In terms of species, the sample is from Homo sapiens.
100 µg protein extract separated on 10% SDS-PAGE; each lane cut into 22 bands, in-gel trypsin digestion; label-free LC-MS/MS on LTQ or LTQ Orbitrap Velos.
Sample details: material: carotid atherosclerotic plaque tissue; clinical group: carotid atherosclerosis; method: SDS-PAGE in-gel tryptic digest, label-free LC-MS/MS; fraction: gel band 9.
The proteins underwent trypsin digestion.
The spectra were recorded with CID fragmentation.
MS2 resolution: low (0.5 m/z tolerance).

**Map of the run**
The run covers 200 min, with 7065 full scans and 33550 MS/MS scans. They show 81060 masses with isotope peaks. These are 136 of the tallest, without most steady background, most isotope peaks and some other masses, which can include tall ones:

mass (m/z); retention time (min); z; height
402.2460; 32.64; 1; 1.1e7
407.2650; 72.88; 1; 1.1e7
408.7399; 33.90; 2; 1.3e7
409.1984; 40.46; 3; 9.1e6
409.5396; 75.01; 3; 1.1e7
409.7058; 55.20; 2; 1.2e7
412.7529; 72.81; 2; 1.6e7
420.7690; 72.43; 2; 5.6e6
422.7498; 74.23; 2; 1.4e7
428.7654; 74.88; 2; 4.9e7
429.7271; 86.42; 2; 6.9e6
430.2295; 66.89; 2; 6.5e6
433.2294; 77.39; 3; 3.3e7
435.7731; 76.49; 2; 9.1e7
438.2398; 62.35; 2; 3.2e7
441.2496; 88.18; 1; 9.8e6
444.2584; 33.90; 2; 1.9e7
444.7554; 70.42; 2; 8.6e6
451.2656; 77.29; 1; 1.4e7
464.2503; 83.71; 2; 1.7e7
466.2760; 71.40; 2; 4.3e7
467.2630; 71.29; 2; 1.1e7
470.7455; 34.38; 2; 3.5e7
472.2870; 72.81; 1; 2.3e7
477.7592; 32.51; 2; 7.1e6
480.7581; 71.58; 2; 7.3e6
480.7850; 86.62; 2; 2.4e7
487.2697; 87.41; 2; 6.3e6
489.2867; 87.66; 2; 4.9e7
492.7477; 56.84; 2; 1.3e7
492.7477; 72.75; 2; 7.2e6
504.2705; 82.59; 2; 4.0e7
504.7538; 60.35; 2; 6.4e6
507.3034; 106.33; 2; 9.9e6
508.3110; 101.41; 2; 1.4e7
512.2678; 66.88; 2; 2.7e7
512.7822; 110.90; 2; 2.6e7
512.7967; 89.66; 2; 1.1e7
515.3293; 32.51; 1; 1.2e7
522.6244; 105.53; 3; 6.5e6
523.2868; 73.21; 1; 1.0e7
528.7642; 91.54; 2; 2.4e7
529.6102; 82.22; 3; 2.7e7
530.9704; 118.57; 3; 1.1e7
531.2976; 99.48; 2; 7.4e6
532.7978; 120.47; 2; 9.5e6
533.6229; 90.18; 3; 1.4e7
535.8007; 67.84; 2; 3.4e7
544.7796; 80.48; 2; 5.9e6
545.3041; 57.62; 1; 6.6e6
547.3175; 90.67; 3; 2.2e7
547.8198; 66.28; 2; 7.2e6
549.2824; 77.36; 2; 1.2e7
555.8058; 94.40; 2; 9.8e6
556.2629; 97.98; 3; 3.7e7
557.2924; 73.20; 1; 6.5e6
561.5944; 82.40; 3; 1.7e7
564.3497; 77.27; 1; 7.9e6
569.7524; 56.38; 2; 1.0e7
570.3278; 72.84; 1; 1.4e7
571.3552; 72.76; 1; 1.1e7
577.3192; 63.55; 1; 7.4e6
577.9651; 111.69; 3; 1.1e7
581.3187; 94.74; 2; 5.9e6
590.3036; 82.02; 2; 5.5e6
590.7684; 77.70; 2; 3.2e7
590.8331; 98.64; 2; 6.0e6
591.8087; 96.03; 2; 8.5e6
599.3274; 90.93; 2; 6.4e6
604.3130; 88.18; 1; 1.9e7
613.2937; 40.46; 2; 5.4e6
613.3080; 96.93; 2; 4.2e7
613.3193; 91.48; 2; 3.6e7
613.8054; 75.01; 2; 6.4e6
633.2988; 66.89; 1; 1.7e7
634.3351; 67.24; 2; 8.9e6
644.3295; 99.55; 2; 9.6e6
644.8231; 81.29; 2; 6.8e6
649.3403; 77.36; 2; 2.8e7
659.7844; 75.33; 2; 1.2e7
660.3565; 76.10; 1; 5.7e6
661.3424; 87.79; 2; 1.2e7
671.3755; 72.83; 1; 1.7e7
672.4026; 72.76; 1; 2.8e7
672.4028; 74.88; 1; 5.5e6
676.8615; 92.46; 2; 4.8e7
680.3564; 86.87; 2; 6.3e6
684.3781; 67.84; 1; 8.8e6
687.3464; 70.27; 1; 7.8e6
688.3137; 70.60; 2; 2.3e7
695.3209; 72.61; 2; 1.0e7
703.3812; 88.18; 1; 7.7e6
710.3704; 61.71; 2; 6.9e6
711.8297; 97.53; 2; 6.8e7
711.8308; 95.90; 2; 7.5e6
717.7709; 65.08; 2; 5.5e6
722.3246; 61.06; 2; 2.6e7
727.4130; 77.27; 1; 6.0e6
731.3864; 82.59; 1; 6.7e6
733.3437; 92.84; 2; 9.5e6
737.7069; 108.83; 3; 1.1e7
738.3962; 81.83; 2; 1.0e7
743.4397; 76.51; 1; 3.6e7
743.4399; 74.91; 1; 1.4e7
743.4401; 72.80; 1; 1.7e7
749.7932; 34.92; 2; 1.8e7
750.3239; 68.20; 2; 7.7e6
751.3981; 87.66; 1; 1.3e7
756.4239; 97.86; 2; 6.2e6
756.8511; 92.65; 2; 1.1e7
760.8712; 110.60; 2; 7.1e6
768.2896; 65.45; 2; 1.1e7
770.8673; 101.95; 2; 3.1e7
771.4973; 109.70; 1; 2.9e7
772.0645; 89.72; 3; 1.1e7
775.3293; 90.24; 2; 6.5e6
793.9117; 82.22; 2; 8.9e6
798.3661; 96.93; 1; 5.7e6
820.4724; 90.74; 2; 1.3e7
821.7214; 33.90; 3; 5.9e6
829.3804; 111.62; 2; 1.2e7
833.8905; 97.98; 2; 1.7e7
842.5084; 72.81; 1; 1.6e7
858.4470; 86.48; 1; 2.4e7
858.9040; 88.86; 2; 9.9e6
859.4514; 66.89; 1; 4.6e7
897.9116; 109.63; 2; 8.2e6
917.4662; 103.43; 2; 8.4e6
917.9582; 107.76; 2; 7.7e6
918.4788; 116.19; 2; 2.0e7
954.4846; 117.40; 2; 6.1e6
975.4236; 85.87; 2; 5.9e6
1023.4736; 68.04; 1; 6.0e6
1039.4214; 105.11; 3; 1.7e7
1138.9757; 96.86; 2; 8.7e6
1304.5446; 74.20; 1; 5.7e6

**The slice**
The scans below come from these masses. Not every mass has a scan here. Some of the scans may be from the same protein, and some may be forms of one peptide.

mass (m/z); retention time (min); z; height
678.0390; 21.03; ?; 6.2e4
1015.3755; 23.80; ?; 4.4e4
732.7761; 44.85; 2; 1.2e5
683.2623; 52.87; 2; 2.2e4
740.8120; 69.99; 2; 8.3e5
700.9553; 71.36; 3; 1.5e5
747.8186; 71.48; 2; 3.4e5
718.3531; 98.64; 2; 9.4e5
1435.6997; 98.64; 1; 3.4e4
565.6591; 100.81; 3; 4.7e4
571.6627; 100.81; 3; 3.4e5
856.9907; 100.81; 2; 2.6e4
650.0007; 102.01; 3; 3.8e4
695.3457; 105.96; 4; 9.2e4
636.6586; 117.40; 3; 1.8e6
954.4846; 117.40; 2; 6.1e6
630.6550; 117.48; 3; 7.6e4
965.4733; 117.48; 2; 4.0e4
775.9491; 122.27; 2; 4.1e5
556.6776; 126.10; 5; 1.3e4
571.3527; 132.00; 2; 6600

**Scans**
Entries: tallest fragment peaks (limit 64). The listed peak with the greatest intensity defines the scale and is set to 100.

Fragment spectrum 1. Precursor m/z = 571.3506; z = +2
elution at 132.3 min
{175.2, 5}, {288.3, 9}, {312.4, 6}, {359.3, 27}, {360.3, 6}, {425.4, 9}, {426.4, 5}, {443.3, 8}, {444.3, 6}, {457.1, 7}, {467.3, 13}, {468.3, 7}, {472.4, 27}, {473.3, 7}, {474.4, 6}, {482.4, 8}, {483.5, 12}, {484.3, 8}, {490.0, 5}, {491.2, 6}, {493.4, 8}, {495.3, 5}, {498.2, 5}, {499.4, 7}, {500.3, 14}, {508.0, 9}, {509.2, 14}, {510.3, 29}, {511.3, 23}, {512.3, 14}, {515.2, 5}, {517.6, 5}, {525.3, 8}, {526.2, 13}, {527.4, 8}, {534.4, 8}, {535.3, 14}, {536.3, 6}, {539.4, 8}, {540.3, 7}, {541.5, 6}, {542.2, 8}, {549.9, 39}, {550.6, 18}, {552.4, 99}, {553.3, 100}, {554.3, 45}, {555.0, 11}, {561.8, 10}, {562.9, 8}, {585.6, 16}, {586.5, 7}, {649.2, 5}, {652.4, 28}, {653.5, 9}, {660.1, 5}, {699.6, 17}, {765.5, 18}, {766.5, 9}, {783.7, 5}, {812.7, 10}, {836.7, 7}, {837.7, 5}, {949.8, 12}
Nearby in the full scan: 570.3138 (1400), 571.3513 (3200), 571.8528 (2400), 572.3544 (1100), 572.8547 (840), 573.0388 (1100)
Ions assigned: 175.2 = y1; 288.3 = y2; 359.3 = y3; 360.3 = y3 isotope; 425.4 = b3-H2O; 443.3 = b3; 472.4 = y4; 473.3 = y4 isotope; 539.4 = b4-H2O; 585.6 = y5; 586.5 = y5 isotope; 652.4 = b5-H2O; 653.5 = b5-H2O isotope; 699.6 = y6; 765.5 = b6-H2O; 783.7 = b6; 836.7 = b7-H2O; 949.8 = b8-H2O
Proposed sequence: (+42.01)-MLRNLLALR
Probability: 0.99
Source protein: Cytochrome c oxidase subunit 7A2, mitochondrial (COX7A2, P14406)

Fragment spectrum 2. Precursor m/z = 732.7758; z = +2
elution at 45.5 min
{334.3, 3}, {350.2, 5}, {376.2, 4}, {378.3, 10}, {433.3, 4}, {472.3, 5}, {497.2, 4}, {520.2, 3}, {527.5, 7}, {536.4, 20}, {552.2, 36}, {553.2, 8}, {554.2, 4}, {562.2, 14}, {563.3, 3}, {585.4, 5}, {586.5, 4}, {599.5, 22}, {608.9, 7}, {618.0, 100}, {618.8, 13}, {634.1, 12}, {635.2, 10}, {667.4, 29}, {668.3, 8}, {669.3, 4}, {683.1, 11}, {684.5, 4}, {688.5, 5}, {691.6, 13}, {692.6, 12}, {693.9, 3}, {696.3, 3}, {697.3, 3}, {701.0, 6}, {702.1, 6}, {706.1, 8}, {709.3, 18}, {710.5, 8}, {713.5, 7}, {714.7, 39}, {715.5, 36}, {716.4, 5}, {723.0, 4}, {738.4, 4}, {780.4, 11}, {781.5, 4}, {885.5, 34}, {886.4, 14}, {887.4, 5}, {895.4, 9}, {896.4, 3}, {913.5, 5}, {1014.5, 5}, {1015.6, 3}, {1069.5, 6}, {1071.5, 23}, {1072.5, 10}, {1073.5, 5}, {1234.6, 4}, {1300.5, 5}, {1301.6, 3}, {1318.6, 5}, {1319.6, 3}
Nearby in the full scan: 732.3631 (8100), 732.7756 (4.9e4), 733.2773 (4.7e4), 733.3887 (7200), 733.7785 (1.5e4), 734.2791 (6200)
Ions assigned: 376.2 = b3-H2O; 378.3 = y3; 433.3 = b4-H2O; 536.4 = y9++; 552.2 = y4; 553.2 = y4 isotope; 562.2 = b5-H2O; 618.0 = y10++; 667.4 = y5; 709.3 = b6-H2O; 710.5 = b6-H2O isotope; 738.4 = y6; 780.4 = b7-H2O; 781.5 = b7-H2O isotope; 885.5 = y7; 886.4 = y7 isotope; 895.4 = b8-H2O; 896.4 = b8-H2O isotope; 913.5 = b8; 1014.5 = y8; 1015.6 = y8 isotope; 1069.5 = b9-H2O; 1071.5 = y9; 1072.5 = y9 isotope; 1234.6 = y10; 1300.5 = b11-H2O; 1301.6 = b11-H2O isotope
Proposed sequence: ETYGEM(+15.99)ADC(+71.04)C(+57.02)AK
Probability: 0.90
Source protein: Albumin (ALB, P02768)

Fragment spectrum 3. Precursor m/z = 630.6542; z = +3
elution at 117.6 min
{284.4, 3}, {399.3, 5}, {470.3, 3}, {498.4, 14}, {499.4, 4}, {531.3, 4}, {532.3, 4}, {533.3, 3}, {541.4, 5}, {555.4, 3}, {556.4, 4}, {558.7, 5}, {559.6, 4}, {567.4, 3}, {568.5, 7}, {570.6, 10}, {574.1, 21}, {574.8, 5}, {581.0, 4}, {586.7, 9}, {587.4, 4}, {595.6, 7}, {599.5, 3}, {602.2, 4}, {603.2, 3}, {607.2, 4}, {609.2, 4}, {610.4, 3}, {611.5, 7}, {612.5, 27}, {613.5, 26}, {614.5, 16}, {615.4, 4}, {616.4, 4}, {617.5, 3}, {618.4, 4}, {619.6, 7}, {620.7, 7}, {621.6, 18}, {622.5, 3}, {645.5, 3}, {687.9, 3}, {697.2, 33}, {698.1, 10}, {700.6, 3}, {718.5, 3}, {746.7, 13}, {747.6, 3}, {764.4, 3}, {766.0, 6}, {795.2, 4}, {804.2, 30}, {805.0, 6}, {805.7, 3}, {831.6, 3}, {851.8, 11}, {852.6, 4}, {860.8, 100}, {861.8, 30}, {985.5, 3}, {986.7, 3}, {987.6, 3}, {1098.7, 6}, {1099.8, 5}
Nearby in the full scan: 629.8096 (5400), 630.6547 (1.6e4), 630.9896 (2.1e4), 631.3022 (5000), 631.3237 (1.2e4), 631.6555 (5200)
Ions assigned: -
Proposed sequence: none found

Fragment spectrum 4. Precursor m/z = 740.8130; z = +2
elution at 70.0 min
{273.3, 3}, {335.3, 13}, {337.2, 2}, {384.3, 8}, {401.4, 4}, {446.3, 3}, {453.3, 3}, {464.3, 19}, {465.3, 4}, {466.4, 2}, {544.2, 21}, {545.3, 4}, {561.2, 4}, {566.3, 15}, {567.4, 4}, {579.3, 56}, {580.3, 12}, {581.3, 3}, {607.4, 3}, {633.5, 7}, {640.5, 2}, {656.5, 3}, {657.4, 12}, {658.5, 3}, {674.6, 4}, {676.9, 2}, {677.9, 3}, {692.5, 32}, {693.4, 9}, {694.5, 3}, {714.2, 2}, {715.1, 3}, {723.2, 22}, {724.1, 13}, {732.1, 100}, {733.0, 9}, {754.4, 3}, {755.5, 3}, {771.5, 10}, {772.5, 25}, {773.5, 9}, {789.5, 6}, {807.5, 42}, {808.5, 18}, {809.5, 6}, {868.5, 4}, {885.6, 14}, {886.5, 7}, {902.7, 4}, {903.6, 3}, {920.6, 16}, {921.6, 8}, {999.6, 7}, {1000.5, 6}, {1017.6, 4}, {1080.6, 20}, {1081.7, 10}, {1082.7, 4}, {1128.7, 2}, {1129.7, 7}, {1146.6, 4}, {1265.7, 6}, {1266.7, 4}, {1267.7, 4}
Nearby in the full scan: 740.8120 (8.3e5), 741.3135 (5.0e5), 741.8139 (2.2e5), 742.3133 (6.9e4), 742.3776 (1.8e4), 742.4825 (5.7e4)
Ions assigned: 273.3 = b3; 335.3 = y2; 384.3 = b4-NH3; 401.4 = b4; 446.3 = y3-H2O; 464.3 = y3; 465.3 = y3 isotope; 544.2 = b5-NH3; 545.3 = b5-NH3 isotope; 579.3 = y4; 580.3 = y4 isotope; 633.5 = y10++; 656.5 = b6-H2O; 657.4 = b6-NH3; 658.5 = b6-NH3 isotope; 676.9 = y11++; 692.5 = y5; 693.4 = y5 isotope; 732.1 = prec-H2O++; 771.5 = b7-H2O; 772.5 = b7-NH3; 773.5 = b7-NH3 isotope; 807.5 = y6; 808.5 = y6 isotope; 885.6 = b8-NH3; 886.5 = b8-NH3 isotope; 920.6 = y7; 921.6 = y7 isotope; 999.6 = b9-H2O; 1017.6 = b9; 1080.6 = y8; 1081.7 = y8 isotope; 1128.7 = b10-H2O; 1146.6 = b10; 1265.7 = y10; 1266.7 = y10 isotope
Proposed sequence: QSGQC(+57.02)LDIDEC(+57.02)R
Probability: 0.99
Source protein: Fibulin-5 (FBLN5, Q9UBX5)

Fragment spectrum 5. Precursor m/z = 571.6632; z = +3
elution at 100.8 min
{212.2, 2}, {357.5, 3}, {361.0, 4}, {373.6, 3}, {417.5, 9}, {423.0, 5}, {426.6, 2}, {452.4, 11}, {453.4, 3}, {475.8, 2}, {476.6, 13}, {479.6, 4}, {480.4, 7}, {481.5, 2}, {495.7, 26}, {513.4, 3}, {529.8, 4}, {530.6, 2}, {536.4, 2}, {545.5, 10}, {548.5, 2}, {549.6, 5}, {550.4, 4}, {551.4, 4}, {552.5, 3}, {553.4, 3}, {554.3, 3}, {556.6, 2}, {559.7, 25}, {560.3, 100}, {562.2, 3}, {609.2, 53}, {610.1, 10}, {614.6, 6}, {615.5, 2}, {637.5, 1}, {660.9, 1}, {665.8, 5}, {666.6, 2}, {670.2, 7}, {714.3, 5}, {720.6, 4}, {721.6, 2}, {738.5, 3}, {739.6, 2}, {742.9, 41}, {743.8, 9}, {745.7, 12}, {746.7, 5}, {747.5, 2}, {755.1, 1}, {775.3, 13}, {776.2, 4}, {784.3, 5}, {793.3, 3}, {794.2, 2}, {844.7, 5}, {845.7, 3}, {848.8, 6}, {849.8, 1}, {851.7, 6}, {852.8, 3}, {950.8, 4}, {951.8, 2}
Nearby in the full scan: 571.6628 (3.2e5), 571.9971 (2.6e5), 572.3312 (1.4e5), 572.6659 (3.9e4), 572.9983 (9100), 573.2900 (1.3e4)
Ions assigned: 357.5 = y3; 476.6 = y13+++ or b10-NH3++; 480.4 = b5-NH3; 481.5 = b5-NH3 isotope; 495.7 = y14+++ or y4-H2O; 513.4 = y4; 609.2 = y11++; 614.6 = y5; 615.5 = y5 isotope; 665.8 = y12++; 714.3 = y13++; 738.5 = b8-H2O; 739.6 = b8-H2O isotope; 742.9 = y14++; 745.7 = y6; 746.7 = y6 isotope; 775.3 = b15-H2O++; 793.3 = y15++; 844.7 = y7; 845.7 = y7 isotope
Proposed sequence: QTGPISATLVMTRPIK
Probability: 0.99
Source protein: Fibulin-5 (FBLN5, Q9UBX5)

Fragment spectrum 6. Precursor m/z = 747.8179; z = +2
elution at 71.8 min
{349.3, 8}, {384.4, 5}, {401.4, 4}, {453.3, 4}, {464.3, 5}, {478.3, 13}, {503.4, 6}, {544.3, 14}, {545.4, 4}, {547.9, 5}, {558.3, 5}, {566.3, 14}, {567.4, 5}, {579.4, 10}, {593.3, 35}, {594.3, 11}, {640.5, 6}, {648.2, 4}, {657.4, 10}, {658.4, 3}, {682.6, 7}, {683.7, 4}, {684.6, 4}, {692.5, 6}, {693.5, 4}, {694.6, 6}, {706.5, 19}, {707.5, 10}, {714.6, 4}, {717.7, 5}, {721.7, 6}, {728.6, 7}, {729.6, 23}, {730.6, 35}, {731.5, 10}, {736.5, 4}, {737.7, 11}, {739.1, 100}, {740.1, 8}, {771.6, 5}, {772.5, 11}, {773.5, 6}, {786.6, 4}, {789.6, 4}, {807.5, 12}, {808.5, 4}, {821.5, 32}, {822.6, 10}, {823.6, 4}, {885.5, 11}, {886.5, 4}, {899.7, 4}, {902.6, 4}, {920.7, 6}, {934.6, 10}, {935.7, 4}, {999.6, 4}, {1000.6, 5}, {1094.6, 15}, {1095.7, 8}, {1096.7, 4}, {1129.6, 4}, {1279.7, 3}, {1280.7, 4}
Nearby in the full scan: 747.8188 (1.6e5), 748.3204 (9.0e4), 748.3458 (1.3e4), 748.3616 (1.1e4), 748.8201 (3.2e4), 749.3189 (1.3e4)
Ions assigned: -
Proposed sequence: no reliable match

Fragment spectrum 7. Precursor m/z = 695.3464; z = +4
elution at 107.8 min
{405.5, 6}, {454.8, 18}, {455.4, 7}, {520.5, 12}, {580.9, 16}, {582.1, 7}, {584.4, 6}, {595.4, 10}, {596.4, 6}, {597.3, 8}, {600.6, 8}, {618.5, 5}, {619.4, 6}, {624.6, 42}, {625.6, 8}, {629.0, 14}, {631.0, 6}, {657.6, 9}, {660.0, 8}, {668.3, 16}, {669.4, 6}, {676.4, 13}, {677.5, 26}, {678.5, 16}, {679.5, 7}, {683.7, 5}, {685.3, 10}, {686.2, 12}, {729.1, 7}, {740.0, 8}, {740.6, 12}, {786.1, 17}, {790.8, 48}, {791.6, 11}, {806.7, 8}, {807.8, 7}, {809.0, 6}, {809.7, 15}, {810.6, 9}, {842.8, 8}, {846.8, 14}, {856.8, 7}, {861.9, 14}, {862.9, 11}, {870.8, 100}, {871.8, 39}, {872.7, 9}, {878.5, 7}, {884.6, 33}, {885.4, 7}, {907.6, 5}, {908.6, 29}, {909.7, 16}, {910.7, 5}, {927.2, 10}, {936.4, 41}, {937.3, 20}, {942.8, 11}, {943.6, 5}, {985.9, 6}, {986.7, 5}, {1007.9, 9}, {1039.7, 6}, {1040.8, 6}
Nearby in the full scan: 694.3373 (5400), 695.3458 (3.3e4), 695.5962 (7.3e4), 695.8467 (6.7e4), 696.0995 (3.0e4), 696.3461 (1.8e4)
Ions assigned: 454.8 = b8++; 520.5 = b9++; 580.9 = y14+++; 595.4 = b5; 600.6 = b10++; 619.4 = y5-NH3; 624.6 = y15+++; 657.6 = y16+++; 676.4 = b6-H2O; 677.5 = b12-H2O++ or b6-NH3; 740.0 = y12++; 790.8 = y13++; 870.8 = y14++; 908.6 = b8; 909.7 = b8 isotope; 936.4 = y15++; 1007.9 = b17++; 1039.7 = b9
Proposed sequence: LVRPEVDVMC(+57.02)TAFHDNEETFLKK
Probability: 0.99
Source protein: Albumin (ALB, P02768)

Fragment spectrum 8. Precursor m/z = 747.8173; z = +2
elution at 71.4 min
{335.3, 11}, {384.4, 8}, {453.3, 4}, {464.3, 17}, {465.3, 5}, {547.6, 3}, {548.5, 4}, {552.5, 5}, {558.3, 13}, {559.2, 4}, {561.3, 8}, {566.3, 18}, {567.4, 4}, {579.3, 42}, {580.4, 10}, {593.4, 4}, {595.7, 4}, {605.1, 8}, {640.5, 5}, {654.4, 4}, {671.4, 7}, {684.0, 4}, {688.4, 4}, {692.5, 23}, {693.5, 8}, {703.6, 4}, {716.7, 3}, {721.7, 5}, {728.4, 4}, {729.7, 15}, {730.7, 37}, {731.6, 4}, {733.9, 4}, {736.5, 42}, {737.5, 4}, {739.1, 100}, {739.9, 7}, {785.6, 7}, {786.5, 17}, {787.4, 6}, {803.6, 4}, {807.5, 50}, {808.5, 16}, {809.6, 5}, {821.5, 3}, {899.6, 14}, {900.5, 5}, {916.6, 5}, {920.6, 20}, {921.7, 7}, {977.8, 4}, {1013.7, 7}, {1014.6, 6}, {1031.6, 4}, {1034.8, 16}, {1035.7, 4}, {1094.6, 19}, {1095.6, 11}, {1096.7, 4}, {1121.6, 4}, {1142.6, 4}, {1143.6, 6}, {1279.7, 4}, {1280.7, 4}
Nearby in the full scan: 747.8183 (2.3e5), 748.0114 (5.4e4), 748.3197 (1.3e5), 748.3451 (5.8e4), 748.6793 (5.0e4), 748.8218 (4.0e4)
Against scan 4, the neutral mass is about 14.01 Da heavier. Shared peaks include scan 4's y2, y3, y4, y5, y6 and y7. Shifted by that mass, divided by the ion's charge: scan 4's b9 to 1031.6, y8 to 1094.6, y10 to 1279.7, y10++ to 640.5, y11++ to 684.0.
Ions assigned: 335.3 = y2; 384.4 = b4-NH3; 464.3 = y3; 465.3 = y3 isotope; 558.3 = b5-NH3; 559.2 = b5-NH3 isotope; 561.3 = y4-H2O; 579.3 = y4; 580.4 = y4 isotope; 640.5 = y10++; 671.4 = b6-NH3; 684.0 = y11++; 688.4 = b6; 692.5 = y5; 693.5 = y5 isotope; 739.1 = prec-H2O++; 785.6 = b7-H2O; 786.5 = b7-NH3; 787.4 = b7-NH3 isotope; 803.6 = b7; 807.5 = y6; 808.5 = y6 isotope; 899.6 = b8-NH3; 900.5 = b8-NH3 isotope; 916.6 = b8; 920.6 = y7; 921.7 = y7 isotope; 1013.7 = b9-H2O; 1031.6 = b9; 1094.6 = y8; 1095.6 = y8 isotope; 1142.6 = b10-H2O; 1143.6 = b10-NH3; 1279.7 = y10; 1280.7 = y10 isotope
Proposed sequence: QSGQC(+71.04)LDIDEC(+57.02)R
Probability: 0.90
Source protein: Fibulin-5 (FBLN5, Q9UBX5)

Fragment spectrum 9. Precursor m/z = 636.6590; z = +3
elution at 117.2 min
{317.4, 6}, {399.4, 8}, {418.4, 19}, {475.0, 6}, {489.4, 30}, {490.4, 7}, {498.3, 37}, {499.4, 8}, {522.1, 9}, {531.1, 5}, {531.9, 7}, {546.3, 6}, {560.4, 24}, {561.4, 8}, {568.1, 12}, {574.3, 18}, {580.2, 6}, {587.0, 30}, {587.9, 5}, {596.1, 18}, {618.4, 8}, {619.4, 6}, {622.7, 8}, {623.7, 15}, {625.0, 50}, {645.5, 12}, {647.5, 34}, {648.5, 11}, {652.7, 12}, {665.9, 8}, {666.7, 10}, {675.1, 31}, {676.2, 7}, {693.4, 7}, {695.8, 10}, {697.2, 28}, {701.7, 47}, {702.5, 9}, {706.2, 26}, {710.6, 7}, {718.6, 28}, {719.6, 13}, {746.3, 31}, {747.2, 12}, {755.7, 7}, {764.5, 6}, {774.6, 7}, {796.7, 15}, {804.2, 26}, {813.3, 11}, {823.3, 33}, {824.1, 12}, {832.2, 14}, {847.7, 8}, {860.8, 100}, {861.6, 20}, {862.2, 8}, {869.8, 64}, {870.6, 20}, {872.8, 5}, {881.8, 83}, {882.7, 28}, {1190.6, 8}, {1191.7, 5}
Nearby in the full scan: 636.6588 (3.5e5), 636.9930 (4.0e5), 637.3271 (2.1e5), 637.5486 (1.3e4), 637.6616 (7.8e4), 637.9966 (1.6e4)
Ions assigned: 317.4 = y3; 399.4 = b4; 418.4 = y4; 475.0 = y10++; 489.4 = y5; 490.4 = y5 isotope; 498.3 = b5; 499.4 = b5 isotope; 560.4 = y6; 561.4 = y6 isotope; 568.1 = y12++; 587.0 = b11-H2O++; 596.1 = b11++; 645.5 = b6; 647.5 = y7; 648.5 = y7 isotope; 665.9 = b13-H2O++; 675.1 = b13++; 701.7 = b14-H2O++; 706.2 = y14++; 710.6 = b14++; 718.6 = y8; 719.6 = y8 isotope; 746.3 = b15++; 755.7 = y15++; 774.6 = b7; 796.7 = b16++; 813.3 = y16++; 832.2 = b17++; 869.8 = y17++; 881.8 = b18++; 1190.6 = b11; 1191.7 = b11 isotope
Proposed sequence: AVLDVFEEGTEASAATAVK
Probability: 0.99
Source protein: Alpha-1-antichymotrypsin (SERPINA3, P01011)

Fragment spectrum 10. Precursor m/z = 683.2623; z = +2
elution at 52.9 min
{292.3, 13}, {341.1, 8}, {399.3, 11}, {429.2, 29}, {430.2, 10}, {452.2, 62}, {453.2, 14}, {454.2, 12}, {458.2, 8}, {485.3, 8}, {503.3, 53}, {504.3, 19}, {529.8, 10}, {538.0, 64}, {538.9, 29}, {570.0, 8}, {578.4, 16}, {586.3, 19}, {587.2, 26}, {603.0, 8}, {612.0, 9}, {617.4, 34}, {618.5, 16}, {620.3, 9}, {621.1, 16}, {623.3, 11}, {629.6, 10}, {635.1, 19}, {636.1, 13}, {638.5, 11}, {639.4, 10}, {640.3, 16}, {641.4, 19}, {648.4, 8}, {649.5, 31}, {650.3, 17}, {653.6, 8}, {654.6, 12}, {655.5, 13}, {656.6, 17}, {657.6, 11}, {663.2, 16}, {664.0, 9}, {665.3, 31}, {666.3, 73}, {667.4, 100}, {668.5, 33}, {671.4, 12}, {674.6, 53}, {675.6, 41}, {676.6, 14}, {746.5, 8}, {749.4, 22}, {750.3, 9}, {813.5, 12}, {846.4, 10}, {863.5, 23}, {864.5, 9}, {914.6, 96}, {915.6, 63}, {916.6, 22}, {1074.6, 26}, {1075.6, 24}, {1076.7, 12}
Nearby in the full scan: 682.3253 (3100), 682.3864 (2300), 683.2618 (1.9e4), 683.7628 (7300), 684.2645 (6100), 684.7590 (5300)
Ions assigned: 292.3 = b2; 452.2 = b3; 453.2 = b3 isotope; 458.2 = y8++; 485.3 = y4-H2O; 503.3 = y4; 504.3 = y4 isotope; 538.0 = y9++; 617.4 = y5; 618.5 = y5 isotope; 620.3 = b5; 674.6 = prec-H2O++; 746.5 = y6; 749.4 = b6; 750.3 = b6 isotope; 846.4 = b7-NH3; 863.5 = b7; 864.5 = b7 isotope; 914.6 = y8; 915.6 = y8 isotope; 1074.6 = y9
Proposed sequence: C(+57.02)MC(+57.02)PAENPGC(+71.04)R
Probability: 0.70
Runners-up: something unlisted (confidence 0.30)
Source protein: Fibulin-5 (FBLN5, Q9UBX5), if the peptide is right

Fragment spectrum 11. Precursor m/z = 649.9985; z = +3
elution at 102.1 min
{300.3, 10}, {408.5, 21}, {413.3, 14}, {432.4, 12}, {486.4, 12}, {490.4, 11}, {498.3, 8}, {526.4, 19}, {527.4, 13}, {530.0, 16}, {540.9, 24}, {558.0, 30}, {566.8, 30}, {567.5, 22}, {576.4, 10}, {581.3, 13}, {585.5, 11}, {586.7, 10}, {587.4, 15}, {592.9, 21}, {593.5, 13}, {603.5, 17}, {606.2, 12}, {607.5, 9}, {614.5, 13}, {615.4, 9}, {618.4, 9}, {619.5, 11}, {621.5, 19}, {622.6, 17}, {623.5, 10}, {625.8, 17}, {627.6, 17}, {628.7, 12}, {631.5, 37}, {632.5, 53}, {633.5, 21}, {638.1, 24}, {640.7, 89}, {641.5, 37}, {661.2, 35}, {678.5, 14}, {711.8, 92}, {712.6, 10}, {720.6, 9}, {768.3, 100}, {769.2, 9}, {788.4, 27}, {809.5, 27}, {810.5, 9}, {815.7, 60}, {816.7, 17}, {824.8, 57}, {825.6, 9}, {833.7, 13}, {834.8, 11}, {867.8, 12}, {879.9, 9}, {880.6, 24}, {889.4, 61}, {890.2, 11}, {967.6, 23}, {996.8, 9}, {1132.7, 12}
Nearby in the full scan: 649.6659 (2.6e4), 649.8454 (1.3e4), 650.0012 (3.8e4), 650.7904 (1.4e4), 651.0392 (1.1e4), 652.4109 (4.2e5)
Ions assigned: 300.3 = b3; 408.5 = y7++; 413.3 = b4; 486.4 = y8++; 490.4 = y4; 526.4 = b5; 530.0 = y9++; 558.0 = b10-H2O++; 566.8 = b10++; 603.5 = y10++; 661.2 = y11++; 711.8 = y12++; 768.3 = y13++; 815.7 = y7 or y14-H2O++; 824.8 = y14++; 889.4 = b8 or y15++; 1132.7 = b10
Proposed sequence: GIEILTDM(+15.99)SRPVELSDR selected as M+1
Probability: 0.35
Runners-up: something unlisted (confidence 0.65)
Source protein: T-complex protein 1 subunit delta (CCT4, P50991), if the peptide is right

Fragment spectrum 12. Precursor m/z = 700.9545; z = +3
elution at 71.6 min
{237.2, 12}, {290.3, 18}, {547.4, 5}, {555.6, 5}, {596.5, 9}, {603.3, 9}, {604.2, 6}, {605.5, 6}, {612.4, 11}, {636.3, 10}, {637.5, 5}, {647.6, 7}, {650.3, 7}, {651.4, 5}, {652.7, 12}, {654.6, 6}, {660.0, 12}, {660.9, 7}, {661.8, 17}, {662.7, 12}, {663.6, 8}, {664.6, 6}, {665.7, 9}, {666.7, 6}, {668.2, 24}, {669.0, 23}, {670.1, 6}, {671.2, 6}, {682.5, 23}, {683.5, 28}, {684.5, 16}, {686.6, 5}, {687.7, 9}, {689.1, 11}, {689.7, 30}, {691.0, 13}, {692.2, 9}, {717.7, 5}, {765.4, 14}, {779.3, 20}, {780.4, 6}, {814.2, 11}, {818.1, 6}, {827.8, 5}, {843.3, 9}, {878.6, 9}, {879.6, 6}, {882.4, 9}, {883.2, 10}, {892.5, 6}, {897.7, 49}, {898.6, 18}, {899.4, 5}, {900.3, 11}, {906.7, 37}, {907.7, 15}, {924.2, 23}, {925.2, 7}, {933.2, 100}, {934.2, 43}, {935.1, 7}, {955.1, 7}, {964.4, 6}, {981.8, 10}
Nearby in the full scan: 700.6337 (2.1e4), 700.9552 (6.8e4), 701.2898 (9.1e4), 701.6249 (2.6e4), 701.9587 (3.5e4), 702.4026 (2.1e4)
Ions assigned: 237.2 = b2; 290.3 = y2; 603.3 = b10-H2O++; 612.4 = b10++; 636.3 = y5; 637.5 = y5 isotope; 660.0 = b11-H2O++; 765.4 = y6; 818.1 = y13++; 878.6 = y7; 879.6 = y7 isotope; 882.4 = y14++; 897.7 = b15-H2O++; 906.7 = b15++; 933.2 = y15++
Proposed sequence: VHTEC(+71.04)C(+57.02)HGDLLEC(+57.02)ADDR
Probability: 0.60
Runners-up: something unlisted (confidence 0.40)
Source protein: Albumin (ALB, P02768), if the peptide is right

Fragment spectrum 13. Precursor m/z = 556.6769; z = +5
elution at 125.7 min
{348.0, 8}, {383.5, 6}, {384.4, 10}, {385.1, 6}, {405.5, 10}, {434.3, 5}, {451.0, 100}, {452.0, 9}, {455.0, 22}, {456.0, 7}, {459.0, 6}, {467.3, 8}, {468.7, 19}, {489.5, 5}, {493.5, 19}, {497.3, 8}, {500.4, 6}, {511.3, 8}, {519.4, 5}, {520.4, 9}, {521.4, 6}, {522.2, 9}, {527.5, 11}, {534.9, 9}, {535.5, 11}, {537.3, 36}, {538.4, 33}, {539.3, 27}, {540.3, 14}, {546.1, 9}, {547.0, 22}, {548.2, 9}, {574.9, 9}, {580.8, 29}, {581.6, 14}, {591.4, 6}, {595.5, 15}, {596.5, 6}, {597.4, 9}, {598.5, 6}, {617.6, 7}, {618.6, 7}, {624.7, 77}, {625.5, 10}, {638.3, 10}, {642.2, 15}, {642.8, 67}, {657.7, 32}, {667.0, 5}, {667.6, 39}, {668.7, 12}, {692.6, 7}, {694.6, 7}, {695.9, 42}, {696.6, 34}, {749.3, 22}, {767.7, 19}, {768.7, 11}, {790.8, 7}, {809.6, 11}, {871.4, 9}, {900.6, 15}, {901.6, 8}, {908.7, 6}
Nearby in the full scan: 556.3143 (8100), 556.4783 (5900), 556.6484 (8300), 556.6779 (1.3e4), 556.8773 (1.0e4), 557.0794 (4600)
Against scan 7, this peptide measures about 0.99 Da heavier. Shared peaks include that scan's b5, b8, b8++, b9++, y15+++ and y16+++.
Ions assigned: 405.5 = b7++; 455.0 = b8++; 520.4 = b9++; 535.5 = y4; 595.5 = b5; 596.5 = b5 isotope; 624.7 = y15+++; 657.7 = y16+++; 694.6 = b6; 809.6 = b7; 908.7 = b8
Proposed sequence: LVRPEVDVMC(+57.02)TAFHDN(+0.98)EETFLKK
Probability: 0.50
Runners-up: LVRPEVDVMC(+57.02)TAFHDNEETFLKK selected as M+1 (confidence 0.35); something unlisted (confidence 0.15)
Source protein: Albumin (ALB, P02768)

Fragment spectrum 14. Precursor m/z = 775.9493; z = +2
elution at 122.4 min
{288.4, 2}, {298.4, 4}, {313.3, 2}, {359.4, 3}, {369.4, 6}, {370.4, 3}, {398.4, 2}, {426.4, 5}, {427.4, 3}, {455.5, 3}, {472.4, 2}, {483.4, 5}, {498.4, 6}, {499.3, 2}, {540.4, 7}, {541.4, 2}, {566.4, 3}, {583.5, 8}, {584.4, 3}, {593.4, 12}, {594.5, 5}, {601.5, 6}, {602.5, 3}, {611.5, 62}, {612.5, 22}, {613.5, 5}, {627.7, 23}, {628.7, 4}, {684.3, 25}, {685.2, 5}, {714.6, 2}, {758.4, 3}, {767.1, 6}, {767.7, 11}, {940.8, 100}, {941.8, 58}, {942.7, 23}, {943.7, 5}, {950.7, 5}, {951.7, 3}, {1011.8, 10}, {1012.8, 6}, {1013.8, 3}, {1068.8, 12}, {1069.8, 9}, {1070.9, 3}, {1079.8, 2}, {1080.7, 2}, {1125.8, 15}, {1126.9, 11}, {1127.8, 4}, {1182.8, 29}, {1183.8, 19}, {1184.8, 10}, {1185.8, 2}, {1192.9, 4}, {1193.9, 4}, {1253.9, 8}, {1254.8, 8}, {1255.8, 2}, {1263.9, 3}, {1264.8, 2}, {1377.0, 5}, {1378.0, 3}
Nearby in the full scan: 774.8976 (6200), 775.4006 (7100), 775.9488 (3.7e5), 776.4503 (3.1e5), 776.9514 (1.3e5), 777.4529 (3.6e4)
Ions assigned: 288.4 = y2; 298.4 = b3; 359.4 = y3; 369.4 = b4; 398.4 = a5; 426.4 = b5; 472.4 = y4; 483.4 = b6; 540.4 = b7; 541.4 = b7 isotope; 593.4 = b8-H2O; 594.5 = b8-H2O isotope; 601.5 = y5; 611.5 = b8; 612.5 = b8 isotope; 627.7 = y13++; 684.3 = y14++; 714.6 = y6; 767.1 = prec-H2O++; 940.8 = y8; 941.8 = y8 isotope; 950.7 = b11; 951.7 = b11 isotope; 1011.8 = y9; 1012.8 = y9 isotope; 1068.8 = y10; 1069.8 = y10 isotope; 1079.8 = b12; 1125.8 = y11; 1126.9 = y11 isotope; 1182.8 = y12; 1183.8 = y12 isotope; 1192.9 = b13; 1253.9 = y13; 1263.9 = b14; 1264.8 = b14 isotope; 1377.0 = b15; 1378.0 = b15 isotope
Proposed sequence: ALIAGGGAPEIELALR
Probability: 0.99
Source protein: T-complex protein 1 subunit delta (CCT4, P50991)

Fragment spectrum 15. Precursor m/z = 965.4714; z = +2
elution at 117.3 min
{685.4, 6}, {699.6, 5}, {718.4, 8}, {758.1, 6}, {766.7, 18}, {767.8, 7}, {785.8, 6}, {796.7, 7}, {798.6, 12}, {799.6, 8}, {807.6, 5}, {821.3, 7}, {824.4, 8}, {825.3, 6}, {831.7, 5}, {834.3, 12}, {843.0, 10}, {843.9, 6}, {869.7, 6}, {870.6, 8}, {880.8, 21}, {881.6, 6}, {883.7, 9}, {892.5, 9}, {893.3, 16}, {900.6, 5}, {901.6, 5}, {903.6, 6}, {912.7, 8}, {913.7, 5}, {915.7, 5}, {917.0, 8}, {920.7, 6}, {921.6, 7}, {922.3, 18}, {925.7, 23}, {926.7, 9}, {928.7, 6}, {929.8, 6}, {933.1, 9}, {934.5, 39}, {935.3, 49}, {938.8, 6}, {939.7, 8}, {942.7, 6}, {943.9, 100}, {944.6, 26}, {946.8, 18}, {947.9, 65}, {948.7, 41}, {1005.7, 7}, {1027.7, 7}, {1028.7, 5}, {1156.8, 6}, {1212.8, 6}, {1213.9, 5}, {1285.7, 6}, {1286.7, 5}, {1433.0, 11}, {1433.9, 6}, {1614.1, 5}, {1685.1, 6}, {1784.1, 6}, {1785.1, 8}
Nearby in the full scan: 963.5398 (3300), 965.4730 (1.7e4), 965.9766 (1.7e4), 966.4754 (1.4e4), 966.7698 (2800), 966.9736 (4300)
Ions assigned: -
Proposed sequence: unknown

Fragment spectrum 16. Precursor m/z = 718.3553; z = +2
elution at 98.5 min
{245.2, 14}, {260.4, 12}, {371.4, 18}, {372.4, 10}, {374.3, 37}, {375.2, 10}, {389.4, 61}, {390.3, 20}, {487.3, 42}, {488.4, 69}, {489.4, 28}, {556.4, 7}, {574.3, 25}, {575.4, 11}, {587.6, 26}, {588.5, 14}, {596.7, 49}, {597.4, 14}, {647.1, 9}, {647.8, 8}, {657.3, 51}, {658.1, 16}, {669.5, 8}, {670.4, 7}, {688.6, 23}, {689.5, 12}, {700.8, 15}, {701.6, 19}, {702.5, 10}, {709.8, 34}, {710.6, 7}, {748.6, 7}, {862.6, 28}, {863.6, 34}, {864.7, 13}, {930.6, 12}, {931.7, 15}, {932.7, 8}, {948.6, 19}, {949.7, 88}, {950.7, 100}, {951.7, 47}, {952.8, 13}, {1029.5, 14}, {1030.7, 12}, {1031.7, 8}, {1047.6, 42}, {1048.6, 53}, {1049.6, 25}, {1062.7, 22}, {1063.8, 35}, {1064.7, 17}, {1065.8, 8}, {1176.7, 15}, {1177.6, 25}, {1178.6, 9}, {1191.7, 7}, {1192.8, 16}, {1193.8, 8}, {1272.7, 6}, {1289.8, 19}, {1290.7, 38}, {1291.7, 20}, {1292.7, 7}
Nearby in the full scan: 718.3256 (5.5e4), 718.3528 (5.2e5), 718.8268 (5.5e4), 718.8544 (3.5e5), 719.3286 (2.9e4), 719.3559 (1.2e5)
Ions assigned: 245.2 = b2; 260.4 = y2; 371.4 = y3-H2O; 374.3 = b3; 375.2 = b3 isotope; 389.4 = y3; 390.3 = y3 isotope; 487.3 = b4; 488.4 = y4; 489.4 = y4 isotope; 556.4 = b5-H2O; 574.3 = b5; 575.4 = b5 isotope; 587.6 = y5; 596.7 = y10++; 688.6 = y6; 689.5 = y6 isotope; 709.8 = prec-H2O++; 748.6 = b6; 862.6 = y7; 930.6 = b8-H2O; 948.6 = b8; 949.7 = y8; 1029.5 = b9-H2O; 1047.6 = b9; 1062.7 = y9; 1176.7 = b10; 1191.7 = y10; 1272.7 = b11-NH3; 1289.8 = b11
Proposed sequence: DEELSC(+71.04)TVVELK
Probability: 0.90
Source protein: Alpha-1-antichymotrypsin (SERPINA3, P01011)

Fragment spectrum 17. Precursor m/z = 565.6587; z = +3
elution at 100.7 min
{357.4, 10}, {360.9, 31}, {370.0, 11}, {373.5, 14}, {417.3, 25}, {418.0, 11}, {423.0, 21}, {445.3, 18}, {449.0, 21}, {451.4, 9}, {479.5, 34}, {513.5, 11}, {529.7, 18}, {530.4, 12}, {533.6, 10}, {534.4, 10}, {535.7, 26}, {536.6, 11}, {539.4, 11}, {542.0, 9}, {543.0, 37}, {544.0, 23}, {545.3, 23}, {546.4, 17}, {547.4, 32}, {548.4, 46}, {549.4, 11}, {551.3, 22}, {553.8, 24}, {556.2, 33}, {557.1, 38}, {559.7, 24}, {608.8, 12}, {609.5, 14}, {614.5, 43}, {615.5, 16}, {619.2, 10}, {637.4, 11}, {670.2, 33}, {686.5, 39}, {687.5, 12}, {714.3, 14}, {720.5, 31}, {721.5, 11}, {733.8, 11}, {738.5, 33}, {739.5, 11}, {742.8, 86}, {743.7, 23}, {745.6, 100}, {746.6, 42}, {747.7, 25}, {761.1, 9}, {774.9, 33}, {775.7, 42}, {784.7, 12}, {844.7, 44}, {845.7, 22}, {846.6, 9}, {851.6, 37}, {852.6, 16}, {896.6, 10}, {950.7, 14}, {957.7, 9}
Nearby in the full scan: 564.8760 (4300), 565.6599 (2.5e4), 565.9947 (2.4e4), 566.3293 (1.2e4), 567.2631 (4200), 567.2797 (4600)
Relative to scan 5, this peptide measures about 18.01 Da lighter. Shared peaks include scan 5's y3, y4, y5, y6, y7, y13++ and y14++.
Ions assigned: 357.4 = y3; 360.9 = b8-H2O++; 370.0 = b8++; 373.5 = y6++; 423.0 = y7++; 451.4 = a5; 479.5 = y8++ or b5; 513.5 = y4; 614.5 = y5; 615.5 = y5 isotope; 637.4 = b7; 670.2 = b13++; 714.3 = y13++; 738.5 = b8; 739.5 = b8 isotope; 742.8 = y14++; 745.6 = y6; 746.6 = y6 isotope; 774.9 = b15++; 844.7 = y7; 845.7 = y7 isotope; 851.6 = b9; 852.6 = b9 isotope; 950.7 = b10; 957.7 = y8
Proposed sequence: QT(-18.01)GPISATLVMTRPIK
Probability: 0.85
Runners-up: something unlisted (confidence 0.15)
Source protein: Fibulin-5 (FBLN5, Q9UBX5)

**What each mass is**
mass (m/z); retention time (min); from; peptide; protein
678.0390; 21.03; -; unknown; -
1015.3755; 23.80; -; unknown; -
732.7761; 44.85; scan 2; ETYGEM(+15.99)ADC(+71.04)C(+57.02)AK; ALB
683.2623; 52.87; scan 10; C(+57.02)MC(+57.02)PAENPGC(+71.04)R (uncertain); FBLN5, if the peptide is right
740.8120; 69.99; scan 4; QSGQC(+57.02)LDIDEC(+57.02)R; FBLN5
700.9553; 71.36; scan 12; VHTEC(+71.04)C(+57.02)HGDLLEC(+57.02)ADDR (uncertain); ALB, if the peptide is right
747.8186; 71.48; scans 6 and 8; QSGQC(+71.04)LDIDEC(+57.02)R; FBLN5
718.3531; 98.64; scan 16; DEELSC(+71.04)TVVELK; SERPINA3
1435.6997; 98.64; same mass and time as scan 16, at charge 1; DEELSC(+71.04)TVVELK; SERPINA3
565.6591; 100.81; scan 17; QT(-18.01)GPISATLVMTRPIK; FBLN5
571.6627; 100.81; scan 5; QTGPISATLVMTRPIK; FBLN5
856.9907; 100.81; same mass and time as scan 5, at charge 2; QTGPISATLVMTRPIK; FBLN5
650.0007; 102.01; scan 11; GIEILTDM(+15.99)SRPVELSDR selected as M+1 (only a guess); CCT4, if the peptide is right
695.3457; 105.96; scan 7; LVRPEVDVMC(+57.02)TAFHDNEETFLKK; ALB
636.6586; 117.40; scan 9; AVLDVFEEGTEASAATAVK; SERPINA3
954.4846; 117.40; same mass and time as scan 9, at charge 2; AVLDVFEEGTEASAATAVK; SERPINA3
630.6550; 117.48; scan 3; unknown; -
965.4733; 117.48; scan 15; unknown; -
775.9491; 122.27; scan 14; ALIAGGGAPEIELALR; CCT4
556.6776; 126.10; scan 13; LVRPEVDVMC(+57.02)TAFHDN(+0.98)EETFLKK (modification uncertain); ALB
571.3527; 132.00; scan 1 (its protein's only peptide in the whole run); (+42.01)-MLRNLLALR; COX7A2 (rests on one peptide)

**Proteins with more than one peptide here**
- Scans 2, 7 and 13: 2 peptides of Albumin (ALB, P02768). These scans cover residues 106-117 and 139-161 of its 609 residues. Scan 12 may belong here too.
- Scans 4, 5, 8 and 17: 2 peptides of Fibulin-5 (FBLN5, Q9UBX5). These scans cover residues 36-47 and 396-411 of its 448 residues. Scan 10 may belong here too.
- Scans 9 and 16: 2 peptides of Alpha-1-antichymotrypsin (SERPINA3, P01011). These scans cover residues 256-267 and 361-379 of its 423 residues.